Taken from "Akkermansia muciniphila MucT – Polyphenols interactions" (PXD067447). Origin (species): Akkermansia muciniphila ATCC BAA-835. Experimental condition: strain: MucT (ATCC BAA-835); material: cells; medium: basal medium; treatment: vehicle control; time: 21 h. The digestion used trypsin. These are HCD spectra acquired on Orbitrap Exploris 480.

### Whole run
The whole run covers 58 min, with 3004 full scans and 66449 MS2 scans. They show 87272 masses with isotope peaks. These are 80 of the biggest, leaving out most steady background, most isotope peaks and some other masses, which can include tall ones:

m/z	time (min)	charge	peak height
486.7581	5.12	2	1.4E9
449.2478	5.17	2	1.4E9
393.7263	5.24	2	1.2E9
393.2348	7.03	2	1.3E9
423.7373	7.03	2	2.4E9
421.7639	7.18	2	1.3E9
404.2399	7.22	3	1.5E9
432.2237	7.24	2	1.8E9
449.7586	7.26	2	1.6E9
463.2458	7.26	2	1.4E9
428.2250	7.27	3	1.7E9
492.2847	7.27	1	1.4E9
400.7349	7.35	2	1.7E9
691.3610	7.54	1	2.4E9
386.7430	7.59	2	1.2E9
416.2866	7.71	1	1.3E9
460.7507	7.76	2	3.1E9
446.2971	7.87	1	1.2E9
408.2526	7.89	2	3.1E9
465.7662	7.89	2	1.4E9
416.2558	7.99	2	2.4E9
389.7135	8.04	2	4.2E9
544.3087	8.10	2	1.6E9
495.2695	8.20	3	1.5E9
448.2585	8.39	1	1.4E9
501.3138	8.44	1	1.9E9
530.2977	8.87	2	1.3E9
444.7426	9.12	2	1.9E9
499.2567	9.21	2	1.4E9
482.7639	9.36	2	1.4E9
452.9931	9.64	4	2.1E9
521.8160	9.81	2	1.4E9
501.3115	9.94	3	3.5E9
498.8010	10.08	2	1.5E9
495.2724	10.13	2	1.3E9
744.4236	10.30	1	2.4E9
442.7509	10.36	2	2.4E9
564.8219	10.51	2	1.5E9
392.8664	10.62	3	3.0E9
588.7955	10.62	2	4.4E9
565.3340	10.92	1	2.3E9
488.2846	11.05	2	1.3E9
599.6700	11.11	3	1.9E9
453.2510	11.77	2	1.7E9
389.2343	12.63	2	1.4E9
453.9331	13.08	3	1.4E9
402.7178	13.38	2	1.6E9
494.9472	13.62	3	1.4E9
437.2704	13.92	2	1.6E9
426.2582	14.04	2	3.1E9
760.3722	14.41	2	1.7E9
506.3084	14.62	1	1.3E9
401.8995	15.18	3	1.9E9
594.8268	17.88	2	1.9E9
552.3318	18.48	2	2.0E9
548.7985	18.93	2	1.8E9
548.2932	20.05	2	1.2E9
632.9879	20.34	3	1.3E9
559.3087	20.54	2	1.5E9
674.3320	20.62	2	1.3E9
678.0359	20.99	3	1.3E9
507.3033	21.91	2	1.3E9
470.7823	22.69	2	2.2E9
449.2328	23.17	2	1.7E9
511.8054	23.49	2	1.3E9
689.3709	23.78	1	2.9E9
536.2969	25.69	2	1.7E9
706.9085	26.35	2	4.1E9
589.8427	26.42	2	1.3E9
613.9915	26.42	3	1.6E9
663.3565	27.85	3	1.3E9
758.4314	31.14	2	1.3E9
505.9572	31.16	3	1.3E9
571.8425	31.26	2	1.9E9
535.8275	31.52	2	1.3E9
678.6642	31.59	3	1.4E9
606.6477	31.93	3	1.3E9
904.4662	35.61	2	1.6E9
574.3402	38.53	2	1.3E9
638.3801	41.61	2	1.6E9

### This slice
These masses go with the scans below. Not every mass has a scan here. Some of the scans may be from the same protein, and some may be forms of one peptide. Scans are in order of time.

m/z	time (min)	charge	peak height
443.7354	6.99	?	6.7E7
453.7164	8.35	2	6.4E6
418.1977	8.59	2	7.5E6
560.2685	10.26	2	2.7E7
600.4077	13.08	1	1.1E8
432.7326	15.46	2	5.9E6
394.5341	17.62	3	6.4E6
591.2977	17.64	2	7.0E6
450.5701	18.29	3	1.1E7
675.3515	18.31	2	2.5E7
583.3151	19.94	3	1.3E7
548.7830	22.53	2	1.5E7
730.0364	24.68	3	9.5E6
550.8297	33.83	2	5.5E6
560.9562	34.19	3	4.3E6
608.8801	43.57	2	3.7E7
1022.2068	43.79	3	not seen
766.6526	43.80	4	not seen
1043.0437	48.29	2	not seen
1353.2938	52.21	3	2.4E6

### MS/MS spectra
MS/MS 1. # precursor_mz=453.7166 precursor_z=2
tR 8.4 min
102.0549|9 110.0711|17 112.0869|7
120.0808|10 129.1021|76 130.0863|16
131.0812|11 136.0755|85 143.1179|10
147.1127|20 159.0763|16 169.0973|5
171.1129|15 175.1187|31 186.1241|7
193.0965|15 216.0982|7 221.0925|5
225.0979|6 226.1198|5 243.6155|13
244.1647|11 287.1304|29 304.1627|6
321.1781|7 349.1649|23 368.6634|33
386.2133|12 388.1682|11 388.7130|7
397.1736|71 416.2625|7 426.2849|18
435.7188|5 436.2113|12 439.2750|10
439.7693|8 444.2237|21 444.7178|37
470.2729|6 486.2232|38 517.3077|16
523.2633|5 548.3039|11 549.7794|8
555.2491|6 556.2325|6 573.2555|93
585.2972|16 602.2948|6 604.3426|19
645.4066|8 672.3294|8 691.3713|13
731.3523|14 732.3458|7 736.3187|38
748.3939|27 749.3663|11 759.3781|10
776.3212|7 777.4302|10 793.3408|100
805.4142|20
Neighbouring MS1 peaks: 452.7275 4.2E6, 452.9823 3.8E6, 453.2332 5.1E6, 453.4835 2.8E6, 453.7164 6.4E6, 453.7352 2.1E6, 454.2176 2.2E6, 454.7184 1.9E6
What each peak is:
110.07: immonium H
112.09: immonium R-NH3
136.08: immonium Y
143.12: a2
171.11: b2
175.12: y1
193.10: int GY-CO
221.09: int GY
225.10: int SH
287.13: y4 2+
349.16: y2
368.66: y5 2+
388.17: y6-H2O 2+
397.17: y6 2+
486.22: y3
555.25: y4-H2O
556.23: y4-NH3
573.26: y4
736.32: y5
776.32: y6-NH3
793.34: y6
Possible sequences:
* LGYSHC[+71.0371]R [90%]
Source protein: C_GCAxxG_C_C family protein (Amuc_0881, B2UQH9)

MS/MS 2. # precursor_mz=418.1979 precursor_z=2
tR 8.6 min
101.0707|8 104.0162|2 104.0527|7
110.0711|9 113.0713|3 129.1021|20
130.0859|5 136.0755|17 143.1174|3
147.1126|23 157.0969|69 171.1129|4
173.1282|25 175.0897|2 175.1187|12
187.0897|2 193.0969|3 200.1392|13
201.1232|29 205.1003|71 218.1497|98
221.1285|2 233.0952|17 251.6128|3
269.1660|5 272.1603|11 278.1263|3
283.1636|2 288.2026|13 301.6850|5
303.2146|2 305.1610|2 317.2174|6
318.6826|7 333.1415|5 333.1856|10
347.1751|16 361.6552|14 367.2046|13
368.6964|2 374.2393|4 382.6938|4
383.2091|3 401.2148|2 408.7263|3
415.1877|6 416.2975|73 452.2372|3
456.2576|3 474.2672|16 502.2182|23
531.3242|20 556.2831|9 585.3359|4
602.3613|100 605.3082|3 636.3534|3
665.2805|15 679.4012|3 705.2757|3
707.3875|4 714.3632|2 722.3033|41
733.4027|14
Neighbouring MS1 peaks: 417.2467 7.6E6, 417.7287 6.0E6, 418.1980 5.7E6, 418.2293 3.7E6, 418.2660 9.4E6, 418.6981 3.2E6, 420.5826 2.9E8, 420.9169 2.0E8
Relative to scan 1, the neutral mass is about 71.04 Da lighter. The peaks in common include that scan's b2 and y1. Shifted by that mass, divided by the ion's charge: that scan's y2 to 278.13, y3 to 415.19, y4 to 502.22, y4 2+ to 251.61, y5 to 665.28.
What each peak is:
110.07: immonium H
136.08: immonium Y
143.12: a2
171.11: b2
175.12: y1
251.61: y4 2+
278.13: y2
333.14: y5 2+
361.66: y6 2+
415.19: y3
502.22: y4
665.28: y5
705.28: y6-NH3
722.30: y6
Possible sequences:
* LGYSHCR [99%]
Source protein: C_GCAxxG_C_C family protein (Amuc_0881, B2UQH9)
Apparently also in the isolation window: TMADIRK (2+), giving y1 147.11, b2 233.10, y2 303.21, y3 416.30, y4 531.32, y5 602.36, y6 733.40

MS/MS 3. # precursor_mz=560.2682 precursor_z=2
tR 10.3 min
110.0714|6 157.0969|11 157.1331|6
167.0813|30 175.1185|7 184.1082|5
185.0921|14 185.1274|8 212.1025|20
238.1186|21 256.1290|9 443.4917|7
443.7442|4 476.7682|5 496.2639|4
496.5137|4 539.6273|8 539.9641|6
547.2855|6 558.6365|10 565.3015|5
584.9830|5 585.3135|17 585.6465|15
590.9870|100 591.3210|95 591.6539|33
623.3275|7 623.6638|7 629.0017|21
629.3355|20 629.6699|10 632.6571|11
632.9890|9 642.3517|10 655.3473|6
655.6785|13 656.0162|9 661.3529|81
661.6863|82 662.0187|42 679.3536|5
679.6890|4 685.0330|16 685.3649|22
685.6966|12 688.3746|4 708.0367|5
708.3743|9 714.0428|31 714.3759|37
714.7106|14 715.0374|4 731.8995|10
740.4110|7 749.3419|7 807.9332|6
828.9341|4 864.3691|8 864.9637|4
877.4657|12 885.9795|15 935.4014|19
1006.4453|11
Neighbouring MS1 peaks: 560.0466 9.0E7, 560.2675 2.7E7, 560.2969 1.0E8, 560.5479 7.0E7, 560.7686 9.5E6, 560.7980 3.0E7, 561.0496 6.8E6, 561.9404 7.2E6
What each peak is:
157.13: a2
175.12: y1
185.13: b2
547.29: y5
749.34: y7
864.37: y8
935.40: y9
1006.45: y10
Possible sequences:
* IAADSDSVEGR [90%]
Source protein: MotA/TolQ/ExbB proton channel (Amuc_1865, B2UN68)

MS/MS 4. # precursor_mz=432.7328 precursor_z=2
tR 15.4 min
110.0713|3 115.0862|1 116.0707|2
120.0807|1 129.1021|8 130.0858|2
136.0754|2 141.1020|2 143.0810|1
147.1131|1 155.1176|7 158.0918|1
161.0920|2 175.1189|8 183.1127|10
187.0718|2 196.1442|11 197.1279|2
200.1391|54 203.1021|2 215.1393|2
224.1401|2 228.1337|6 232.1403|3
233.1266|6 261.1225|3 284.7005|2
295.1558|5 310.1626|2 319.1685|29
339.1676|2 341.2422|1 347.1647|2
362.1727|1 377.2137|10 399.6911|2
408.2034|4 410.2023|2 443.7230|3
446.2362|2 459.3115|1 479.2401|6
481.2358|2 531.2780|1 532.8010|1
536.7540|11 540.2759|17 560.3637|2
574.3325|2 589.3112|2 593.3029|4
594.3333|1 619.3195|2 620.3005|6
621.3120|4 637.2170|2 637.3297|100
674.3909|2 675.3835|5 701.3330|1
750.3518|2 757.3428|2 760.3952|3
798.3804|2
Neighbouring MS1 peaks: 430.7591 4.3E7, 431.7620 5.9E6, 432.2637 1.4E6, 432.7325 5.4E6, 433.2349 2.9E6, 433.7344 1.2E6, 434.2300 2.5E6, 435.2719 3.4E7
What each peak is:
136.08: immonium Y
158.09: y1-NH3
175.12: y1
200.14: a2
203.10: int TT
228.13: b2
233.13: int PY-CO
261.12: int PY
310.16: y5-H2O 2+
319.17: y5 2+
362.17: int PYT
377.21: y3
540.28: y4
619.32: y5-H2O
620.30: y5-NH3
637.33: y5
Possible sequences:
* NLPYTTR [80%]
Source protein: Methyltransferase type 11 (Amuc_1742, B2UMK4), if the peptide is right

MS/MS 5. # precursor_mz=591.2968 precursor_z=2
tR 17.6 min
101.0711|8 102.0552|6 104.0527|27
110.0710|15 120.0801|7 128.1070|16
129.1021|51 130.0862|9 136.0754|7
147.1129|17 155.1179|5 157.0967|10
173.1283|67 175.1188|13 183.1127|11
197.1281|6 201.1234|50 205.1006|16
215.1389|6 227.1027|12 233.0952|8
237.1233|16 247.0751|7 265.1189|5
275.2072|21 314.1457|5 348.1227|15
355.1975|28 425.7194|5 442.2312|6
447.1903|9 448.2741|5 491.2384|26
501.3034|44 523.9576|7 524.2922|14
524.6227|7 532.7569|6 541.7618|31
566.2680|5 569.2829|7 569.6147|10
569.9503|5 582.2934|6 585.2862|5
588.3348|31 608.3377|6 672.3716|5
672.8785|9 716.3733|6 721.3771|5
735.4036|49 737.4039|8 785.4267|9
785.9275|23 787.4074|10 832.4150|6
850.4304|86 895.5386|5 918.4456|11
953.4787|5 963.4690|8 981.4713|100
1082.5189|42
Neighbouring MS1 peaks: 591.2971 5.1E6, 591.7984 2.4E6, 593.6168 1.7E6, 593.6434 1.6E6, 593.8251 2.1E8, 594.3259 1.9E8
What each peak is:
102.06: immonium E
104.05: immonium M
120.08: immonium F
129.10: y1-H2O
130.09: y1-NH3
147.11: y1
173.13: a2
183.11: b2-H2O
201.12: b2
205.10: int TM-CO
227.10: int PE
233.10: int TM
247.08: int MD
275.21: y2
348.12: int TMD
355.20: int PEK
425.72: y7 2+
442.23: int SPEK
447.19: b4
491.24: y8 2+
501.30: y4
532.76: y9-H2O 2+
541.76: y9 2+
582.29: precursor-H2O 2+
588.33: y5
735.40: y6
832.42: y7-H2O
850.43: y7
963.47: y8-H2O
981.47: y8
1082.52: y9
Possible sequences:
* VTMDFSPEKK [99%]
Source protein: Permease YjgP/YjgQ family protein (Amuc_0318, B2UMV4)

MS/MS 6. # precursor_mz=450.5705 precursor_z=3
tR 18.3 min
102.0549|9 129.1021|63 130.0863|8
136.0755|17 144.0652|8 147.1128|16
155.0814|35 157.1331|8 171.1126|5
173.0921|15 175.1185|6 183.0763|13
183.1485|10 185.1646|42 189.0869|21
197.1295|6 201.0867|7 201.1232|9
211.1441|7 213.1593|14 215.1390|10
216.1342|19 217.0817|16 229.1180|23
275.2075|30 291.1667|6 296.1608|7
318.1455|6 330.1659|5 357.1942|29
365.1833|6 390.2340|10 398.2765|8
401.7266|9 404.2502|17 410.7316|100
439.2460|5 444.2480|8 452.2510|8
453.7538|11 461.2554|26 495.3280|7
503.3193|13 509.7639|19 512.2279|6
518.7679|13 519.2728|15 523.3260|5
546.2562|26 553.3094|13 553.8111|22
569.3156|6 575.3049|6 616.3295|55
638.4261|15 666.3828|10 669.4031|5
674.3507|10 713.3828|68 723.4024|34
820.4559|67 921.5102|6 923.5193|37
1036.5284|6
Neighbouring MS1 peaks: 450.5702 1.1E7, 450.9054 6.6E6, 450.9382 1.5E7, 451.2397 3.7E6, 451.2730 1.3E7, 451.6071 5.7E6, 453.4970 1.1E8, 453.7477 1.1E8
What each peak is:
102.05: a1
129.10: y1-H2O
130.09: y1-NH3
136.08: immonium Y
147.11: y1
173.09: a2
183.08: b2-H2O
201.09: b2
275.21: y2
296.16: b3-H2O
318.15: int PGY
330.17: int LDT
390.23: y3
401.73: y7-H2O 2+
410.73: y7 2+
452.25: y8-H2O 2+
461.26: y8 2+
503.32: y4
509.76: y9-H2O 2+
518.77: y9 2+
546.26: int PGYLD
575.30: y10 2+
666.38: y5
674.35: int PGYLDK
723.40: y6
820.46: y7
921.51: y8
1036.53: y9
Possible sequences:
* EALDTPGYLDKK [99%]
Source protein: Permease YjgP/YjgQ family protein (Amuc_0318, B2UMV4)
Apparently also in the isolation window: LVSKPLPPDLGSK (3+), giving b2 213.16, y3 291.17, y4 404.25, y5 519.27, y6 616.33, b6 638.43, y7 713.38, y9 923.52

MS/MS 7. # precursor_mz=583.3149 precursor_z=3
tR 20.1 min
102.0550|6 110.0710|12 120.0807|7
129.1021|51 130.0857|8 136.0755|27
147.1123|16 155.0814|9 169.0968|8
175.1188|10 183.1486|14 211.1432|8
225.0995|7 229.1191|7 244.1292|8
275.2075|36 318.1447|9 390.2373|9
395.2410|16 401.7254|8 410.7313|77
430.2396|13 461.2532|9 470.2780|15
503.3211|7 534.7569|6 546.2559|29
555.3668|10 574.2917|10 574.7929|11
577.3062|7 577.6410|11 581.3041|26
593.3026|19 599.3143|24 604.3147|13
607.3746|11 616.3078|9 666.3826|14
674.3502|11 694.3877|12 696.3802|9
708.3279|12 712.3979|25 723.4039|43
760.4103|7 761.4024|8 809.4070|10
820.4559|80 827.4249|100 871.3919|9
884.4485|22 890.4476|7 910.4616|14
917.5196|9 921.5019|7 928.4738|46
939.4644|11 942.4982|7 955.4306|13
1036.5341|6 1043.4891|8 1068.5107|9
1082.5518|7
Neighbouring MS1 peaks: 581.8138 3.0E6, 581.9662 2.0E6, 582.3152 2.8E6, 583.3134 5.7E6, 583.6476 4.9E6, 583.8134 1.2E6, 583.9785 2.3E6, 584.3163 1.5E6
Relative to scan 6, the neutral mass is about 398.23 Da heavier. Shared peaks include that scan's y4, y5, y6, y7, y7 2+, y8, y8 2+ and y9. Shifted by that mass: that scan's b2 to 599.31 (b5 here).
What each peak is:
102.06: a1
129.10: y1-H2O
130.09: y1-NH3
136.08: immonium Y
147.11: y1
155.08: int PG
229.12: int LD
244.13: int DK
275.21: y2
318.14: int PGY
390.24: y3
401.73: y7-H2O 2+
410.73: y7 2+
461.25: y8 2+
503.32: y4
546.26: int PGYLD
577.31: precursor-H2O 3+
577.64: precursor-NH3 3+
581.30: b5-H2O
599.31: b5
666.38: y5
674.35: int PGYLDK
694.39: b6-H2O
712.40: b6
723.40: y6
809.41: b7-H2O
820.46: y7
827.42: b7
910.46: b8-H2O
921.50: y8
928.47: b8
1036.53: y9
1082.55: b10
Possible sequences:
* EIREALDTPGYLDKK [99%]
Source protein: Permease YjgP/YjgQ family protein (Amuc_0318, B2UMV4)

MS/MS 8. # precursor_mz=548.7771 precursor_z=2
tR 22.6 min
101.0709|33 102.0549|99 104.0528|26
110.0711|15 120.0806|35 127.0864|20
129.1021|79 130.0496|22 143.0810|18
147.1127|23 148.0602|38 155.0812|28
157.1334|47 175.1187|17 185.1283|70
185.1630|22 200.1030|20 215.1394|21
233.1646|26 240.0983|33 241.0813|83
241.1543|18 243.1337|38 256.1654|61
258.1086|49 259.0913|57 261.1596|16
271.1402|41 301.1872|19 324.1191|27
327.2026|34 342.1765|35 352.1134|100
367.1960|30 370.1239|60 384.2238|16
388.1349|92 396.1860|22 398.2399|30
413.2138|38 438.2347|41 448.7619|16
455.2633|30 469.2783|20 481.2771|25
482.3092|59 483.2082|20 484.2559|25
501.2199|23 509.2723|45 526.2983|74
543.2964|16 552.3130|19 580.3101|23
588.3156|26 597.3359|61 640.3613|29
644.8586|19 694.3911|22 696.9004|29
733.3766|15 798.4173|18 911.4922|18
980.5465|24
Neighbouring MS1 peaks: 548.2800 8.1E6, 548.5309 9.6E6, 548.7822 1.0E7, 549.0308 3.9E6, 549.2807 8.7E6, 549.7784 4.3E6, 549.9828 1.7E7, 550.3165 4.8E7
What each peak is: none made
Possible sequences: no peptide assigned

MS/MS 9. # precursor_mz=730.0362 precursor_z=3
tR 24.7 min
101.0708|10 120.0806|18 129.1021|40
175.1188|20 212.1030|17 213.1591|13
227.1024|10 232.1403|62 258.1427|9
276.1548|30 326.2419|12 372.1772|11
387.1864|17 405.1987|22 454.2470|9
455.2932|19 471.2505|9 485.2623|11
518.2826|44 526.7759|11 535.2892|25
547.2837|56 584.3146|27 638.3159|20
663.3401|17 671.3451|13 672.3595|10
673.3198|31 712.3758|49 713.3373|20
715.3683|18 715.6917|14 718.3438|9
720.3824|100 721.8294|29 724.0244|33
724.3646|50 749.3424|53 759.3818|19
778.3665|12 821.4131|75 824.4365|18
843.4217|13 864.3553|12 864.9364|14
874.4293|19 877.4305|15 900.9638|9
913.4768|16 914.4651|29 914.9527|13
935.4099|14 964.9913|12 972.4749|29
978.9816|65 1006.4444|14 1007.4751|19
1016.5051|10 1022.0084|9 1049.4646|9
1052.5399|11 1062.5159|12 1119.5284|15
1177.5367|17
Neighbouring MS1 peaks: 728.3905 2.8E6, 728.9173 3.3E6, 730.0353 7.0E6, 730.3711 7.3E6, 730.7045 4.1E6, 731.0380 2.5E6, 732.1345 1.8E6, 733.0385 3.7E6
Against scan 3, this peptide measures about 1068.56 Da heavier. Shared peaks include scan 3's y1, y5, y7, y9 and y10.
What each peak is:
101.07: a2
175.12: y1
232.14: y2
372.18: int ELE
526.78: b10-NH3 2+
535.29: b10 2+
547.28: y5
638.32: y12 2+
671.35: b7
720.38: b14 2+
724.02: precursor-H2O 3+
724.36: precursor-NH3 3+
749.34: y7
759.38: y14 2+
821.41: b16 2+
864.94: b17 2+
874.43: y16 2+
913.48: b9
914.47: b18 2+
935.41: y9
972.47: y18-NH3 2+
978.98: b19 2+
1006.44: y10
1022.01: y19-NH3 2+
1052.54: b10-NH3
1119.53: y11
Possible sequences:
* GAVGRTELERIAADSDSVEGR [99%]
Source protein: MotA/TolQ/ExbB proton channel (Amuc_1865, B2UN68)

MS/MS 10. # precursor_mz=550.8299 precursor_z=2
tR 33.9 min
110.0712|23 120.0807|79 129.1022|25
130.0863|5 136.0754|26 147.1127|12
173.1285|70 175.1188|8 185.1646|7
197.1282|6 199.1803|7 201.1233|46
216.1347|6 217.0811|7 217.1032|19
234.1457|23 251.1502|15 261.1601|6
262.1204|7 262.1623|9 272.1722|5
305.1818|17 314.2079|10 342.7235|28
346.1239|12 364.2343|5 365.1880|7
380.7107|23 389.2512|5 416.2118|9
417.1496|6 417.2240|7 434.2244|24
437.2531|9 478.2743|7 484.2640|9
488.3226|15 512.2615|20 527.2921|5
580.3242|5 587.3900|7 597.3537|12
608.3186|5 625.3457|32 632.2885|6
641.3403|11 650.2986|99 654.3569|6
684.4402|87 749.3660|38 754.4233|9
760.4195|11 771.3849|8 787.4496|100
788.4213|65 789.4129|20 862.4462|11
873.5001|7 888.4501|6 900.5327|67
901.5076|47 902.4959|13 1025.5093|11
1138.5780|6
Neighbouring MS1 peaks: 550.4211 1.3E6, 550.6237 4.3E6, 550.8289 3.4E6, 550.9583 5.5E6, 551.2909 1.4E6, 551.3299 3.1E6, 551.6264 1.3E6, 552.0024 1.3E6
What each peak is:
173.13: a2
175.12: y1
201.12: b2
314.21: b3
342.72: y6 2+
389.25: y3
488.32: y4
587.39: y5
684.44: y6
787.45: y7
900.53: y8
Possible sequences:
* SLICPVVLTR [99%]
Source protein: MotA/TolQ/ExbB proton channel (Amuc_1865, B2UN68)
Apparently also in the isolation window: FNLHLYLVTDEASK (3+), giving y1 147.11, y2 234.15, b2 262.12, y3 305.18, y4 434.22, b4 512.26, b5 625.35, y6 650.30, y7 749.37, y8 862.45, y9 1025.51

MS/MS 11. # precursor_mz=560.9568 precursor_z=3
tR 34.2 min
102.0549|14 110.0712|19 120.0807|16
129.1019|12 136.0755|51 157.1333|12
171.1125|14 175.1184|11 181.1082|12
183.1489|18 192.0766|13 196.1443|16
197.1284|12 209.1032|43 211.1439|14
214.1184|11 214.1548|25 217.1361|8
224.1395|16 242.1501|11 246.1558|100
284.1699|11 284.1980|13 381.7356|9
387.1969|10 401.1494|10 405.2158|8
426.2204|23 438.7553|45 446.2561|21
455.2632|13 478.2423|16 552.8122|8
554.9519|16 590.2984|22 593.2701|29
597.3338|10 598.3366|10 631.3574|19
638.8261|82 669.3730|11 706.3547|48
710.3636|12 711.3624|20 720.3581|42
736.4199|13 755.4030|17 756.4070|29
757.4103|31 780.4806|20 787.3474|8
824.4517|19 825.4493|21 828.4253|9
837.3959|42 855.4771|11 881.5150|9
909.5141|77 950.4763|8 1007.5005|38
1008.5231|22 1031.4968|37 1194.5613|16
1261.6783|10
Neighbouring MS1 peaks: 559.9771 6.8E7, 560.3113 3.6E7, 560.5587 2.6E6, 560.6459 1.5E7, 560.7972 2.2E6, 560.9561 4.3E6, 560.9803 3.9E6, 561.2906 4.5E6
What each peak is:
120.08: immonium F
136.08: immonium Y
175.12: y1
214.15: a2
224.14: b2-H2O
242.15: b2
246.16: y2
401.15: int PGMD
405.22: b3
426.22: y11 3+
438.76: y7 2+
554.95: precursor-H2O 3+
590.30: y10 2+
638.83: y11 2+
720.36: y12 2+
787.35: b7-H2O
Possible sequences:
* QLYPGMDFRVLDAR [90%]
Source protein: Methyltransferase type 11 (Amuc_1742, B2UMK4)
Apparently also in the isolation window: IGLMLDMTAR (2+), giving b2 171.11, b3 284.20, y4 478.24, y5 593.27, y6 706.35, y7 837.40, y8 950.48, y9 1007.50

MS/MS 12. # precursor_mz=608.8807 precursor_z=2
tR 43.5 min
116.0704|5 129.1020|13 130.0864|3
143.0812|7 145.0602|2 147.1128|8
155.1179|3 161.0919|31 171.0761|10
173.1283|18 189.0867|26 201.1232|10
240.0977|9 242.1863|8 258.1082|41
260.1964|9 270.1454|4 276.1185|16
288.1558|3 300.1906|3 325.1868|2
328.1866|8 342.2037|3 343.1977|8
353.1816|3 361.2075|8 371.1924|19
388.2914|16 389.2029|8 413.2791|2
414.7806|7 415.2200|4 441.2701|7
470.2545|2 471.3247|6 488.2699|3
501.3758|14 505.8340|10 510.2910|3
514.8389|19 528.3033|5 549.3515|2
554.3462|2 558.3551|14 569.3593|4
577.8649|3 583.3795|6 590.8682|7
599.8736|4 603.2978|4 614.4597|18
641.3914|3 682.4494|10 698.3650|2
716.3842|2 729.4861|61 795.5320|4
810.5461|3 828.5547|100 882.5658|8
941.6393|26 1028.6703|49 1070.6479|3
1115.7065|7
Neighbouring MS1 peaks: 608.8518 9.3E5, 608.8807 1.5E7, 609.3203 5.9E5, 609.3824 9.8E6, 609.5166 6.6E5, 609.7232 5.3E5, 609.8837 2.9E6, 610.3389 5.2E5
What each peak is:
129.10: y1-H2O
130.09: y1-NH3
147.11: y1
161.09: a2
171.08: b2-H2O
173.13: int SI-CO
189.09: b2
201.12: int SI
242.19: y2-H2O
258.11: b3-H2O
260.20: y2
270.15: int SSI-H2O
276.12: b3
288.16: int SSI
300.19: int SIV
328.19: int IVD
342.20: int DIL
361.21: a4
371.19: b4-H2O
388.29: y3
389.20: b4
414.78: y7 2+
415.22: int SIVD
441.27: int IVDI
471.32: y8 2+
488.27: b5
501.38: y4
505.83: y9-H2O 2+
514.84: y9 2+
549.35: y10-H2O 2+
558.36: y10 2+
599.87: precursor-H2O 2+
603.30: b6
614.46: y5
698.37: b7-H2O
716.38: b7
729.49: y6
810.55: y7-H2O
828.55: y7
941.64: y8
1028.67: y9
1070.65: b10
1115.71: y10
Possible sequences:
* TSSIVDILKLK [99%]
Source protein: Alanine--glyoxylate transaminase (Amuc_0703, B2UQ05)

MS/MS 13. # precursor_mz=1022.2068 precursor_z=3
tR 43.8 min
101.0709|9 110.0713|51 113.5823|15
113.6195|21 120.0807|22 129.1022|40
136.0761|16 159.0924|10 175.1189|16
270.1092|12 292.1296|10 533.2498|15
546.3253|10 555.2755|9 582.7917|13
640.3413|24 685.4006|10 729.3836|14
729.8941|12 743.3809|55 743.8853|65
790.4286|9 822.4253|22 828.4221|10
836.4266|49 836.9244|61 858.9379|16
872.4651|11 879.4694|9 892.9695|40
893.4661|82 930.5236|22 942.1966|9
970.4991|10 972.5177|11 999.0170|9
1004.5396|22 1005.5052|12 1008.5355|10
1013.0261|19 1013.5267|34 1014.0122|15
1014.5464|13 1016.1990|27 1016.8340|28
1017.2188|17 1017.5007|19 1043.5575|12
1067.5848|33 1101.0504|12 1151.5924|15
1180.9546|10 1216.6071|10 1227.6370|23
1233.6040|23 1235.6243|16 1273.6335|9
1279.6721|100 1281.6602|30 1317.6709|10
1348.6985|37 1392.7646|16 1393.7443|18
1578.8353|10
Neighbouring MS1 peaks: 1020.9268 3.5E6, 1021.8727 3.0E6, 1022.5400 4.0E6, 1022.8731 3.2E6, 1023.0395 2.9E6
What each peak is:
110.07: immonium H
120.08: immonium F
159.09: immonium W
175.12: y1
533.25: b4
582.79: b10 2+
640.34: y12 2+
743.38: b13 2+
743.89: b13 2+ M+1
836.43: b14 2+
836.92: b14 2+ M+1
892.97: b15 2+
893.47: b15 2+ M+1
930.52: y9
999.02: b17 2+
1016.20: precursor-NH3 3+
1067.58: y10
1151.59: y21-NH3 2+
1235.62: b11
1279.67: y12
1348.70: b12
1392.76: y13
1578.84: y14
Possible sequences:
* NRFDIVFSNAALHWIPDHGTLLNAVSR selected as M+1 [90%]
Source protein: Methyltransferase type 11 (Amuc_1742, B2UMK4)

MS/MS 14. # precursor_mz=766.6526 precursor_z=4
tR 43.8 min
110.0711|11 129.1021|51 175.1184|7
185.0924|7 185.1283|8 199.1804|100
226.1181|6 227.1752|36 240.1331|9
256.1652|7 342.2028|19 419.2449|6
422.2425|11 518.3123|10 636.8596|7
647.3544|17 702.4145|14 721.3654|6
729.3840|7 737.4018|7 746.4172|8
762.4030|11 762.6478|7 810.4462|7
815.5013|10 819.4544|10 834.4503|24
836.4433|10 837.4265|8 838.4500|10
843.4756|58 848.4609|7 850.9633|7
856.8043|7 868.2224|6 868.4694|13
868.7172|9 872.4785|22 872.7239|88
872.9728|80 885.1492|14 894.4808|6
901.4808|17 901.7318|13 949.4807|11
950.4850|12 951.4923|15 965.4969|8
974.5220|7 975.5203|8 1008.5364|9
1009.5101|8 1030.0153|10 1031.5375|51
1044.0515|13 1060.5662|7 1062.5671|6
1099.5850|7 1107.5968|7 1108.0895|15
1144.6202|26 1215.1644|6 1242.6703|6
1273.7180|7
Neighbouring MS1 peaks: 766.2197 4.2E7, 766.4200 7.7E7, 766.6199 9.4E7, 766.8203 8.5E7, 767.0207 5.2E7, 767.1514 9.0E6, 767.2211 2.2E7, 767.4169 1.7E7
What each peak is: none made
Possible sequences: unassigned
Part of the spectrum fits: LLDPPLHEFLPQTKEQQLDLAQKIGMPVEVIMR (5+), giving y1 175.12, b2 227.18, b3 342.20, y3 419.24, y4 518.31, y5 647.35, y7 843.48, y8 974.52, y9 1031.54, b9 1062.57, y10 1144.62

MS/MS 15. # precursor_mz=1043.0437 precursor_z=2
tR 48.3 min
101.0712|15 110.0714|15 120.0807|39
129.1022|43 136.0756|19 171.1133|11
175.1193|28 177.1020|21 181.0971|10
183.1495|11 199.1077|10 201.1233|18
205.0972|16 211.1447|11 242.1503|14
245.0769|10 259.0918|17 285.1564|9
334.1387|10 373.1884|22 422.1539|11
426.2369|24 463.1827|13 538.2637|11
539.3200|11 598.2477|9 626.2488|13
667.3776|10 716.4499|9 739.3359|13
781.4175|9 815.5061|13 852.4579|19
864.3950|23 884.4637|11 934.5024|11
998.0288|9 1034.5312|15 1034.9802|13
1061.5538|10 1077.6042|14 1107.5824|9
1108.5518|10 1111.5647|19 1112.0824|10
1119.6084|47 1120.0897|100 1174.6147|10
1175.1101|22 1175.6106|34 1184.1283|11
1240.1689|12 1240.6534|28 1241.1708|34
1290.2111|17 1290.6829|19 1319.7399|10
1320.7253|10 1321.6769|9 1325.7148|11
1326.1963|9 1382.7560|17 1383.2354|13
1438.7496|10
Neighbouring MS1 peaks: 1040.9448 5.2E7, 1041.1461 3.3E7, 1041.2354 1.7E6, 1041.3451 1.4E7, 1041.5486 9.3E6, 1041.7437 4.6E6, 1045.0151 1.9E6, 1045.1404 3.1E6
What each peak is: none made
Possible sequences: unknown

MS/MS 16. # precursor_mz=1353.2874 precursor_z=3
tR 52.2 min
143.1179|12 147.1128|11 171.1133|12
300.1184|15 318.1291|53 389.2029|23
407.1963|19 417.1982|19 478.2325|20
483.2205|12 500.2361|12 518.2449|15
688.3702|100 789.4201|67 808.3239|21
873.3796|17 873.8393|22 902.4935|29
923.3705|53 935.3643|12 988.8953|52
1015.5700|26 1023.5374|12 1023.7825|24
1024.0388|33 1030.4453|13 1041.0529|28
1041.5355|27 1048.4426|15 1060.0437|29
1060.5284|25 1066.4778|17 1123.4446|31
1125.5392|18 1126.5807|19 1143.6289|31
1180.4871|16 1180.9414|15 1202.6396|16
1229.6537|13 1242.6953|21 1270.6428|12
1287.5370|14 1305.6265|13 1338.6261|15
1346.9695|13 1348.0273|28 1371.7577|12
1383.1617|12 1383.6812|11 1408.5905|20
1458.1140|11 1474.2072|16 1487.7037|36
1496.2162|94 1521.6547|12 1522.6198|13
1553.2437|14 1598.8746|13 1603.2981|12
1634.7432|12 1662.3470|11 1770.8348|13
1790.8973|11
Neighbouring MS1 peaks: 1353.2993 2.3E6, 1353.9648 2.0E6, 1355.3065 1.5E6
What each peak is: none made
Possible sequences: no reliable match

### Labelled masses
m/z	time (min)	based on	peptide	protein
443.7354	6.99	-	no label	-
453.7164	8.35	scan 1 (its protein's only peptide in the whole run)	LGYSHC[+71.0371]R	C_GCAxxG_C_C family protein (B2UQH9) (rests on one peptide)
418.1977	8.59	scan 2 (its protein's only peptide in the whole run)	LGYSHCR	C_GCAxxG_C_C family protein (B2UQH9) (rests on one peptide)
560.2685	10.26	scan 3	IAADSDSVEGR	MotA/TolQ/ExbB proton channel (B2UN68)
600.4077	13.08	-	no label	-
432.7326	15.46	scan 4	NLPYTTR (uncertain)	Methyltransferase type 11 (B2UMK4), if the peptide is right
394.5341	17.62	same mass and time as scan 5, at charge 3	VTMDFSPEKK	Permease YjgP/YjgQ family protein (B2UMV4)
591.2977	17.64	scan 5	VTMDFSPEKK	Permease YjgP/YjgQ family protein (B2UMV4)
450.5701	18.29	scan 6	EALDTPGYLDKK	Permease YjgP/YjgQ family protein (B2UMV4)
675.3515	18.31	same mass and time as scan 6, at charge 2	EALDTPGYLDKK	Permease YjgP/YjgQ family protein (B2UMV4)
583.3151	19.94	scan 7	EIREALDTPGYLDKK	Permease YjgP/YjgQ family protein (B2UMV4)
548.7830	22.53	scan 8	no label	-
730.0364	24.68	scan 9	GAVGRTELERIAADSDSVEGR	MotA/TolQ/ExbB proton channel (B2UN68)
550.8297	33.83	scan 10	SLICPVVLTR	MotA/TolQ/ExbB proton channel (B2UN68)
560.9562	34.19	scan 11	QLYPGMDFRVLDAR	Methyltransferase type 11 (B2UMK4)
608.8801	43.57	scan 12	TSSIVDILKLK	Alanine--glyoxylate transaminase (B2UQ05)
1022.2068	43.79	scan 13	NRFDIVFSNAALHWIPDHGTLLNAVSR selected as M+1	Methyltransferase type 11 (B2UMK4)
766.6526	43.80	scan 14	no label	-
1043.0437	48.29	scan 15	no label	-
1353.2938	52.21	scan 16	no label	-

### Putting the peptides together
- Scans 3, 9 and 10: 3 peptides of MotA/TolQ/ExbB proton channel (Amuc_1865, B2UN68). These scans cover residues 44-53 and 61-81 of its 210 residues.
- Scans 5, 6 and 7: 3 peptides of Permease YjgP/YjgQ family protein (Amuc_0318, B2UMV4). These scans cover residues 193-202 and 253-267 of its 363 residues.
- Scans 11 and 13: 2 peptides of Methyltransferase type 11 (Amuc_1742, B2UMK4). These scans cover residues 70-83 and 89-115 of its 247 residues. Scan 4 may belong here too.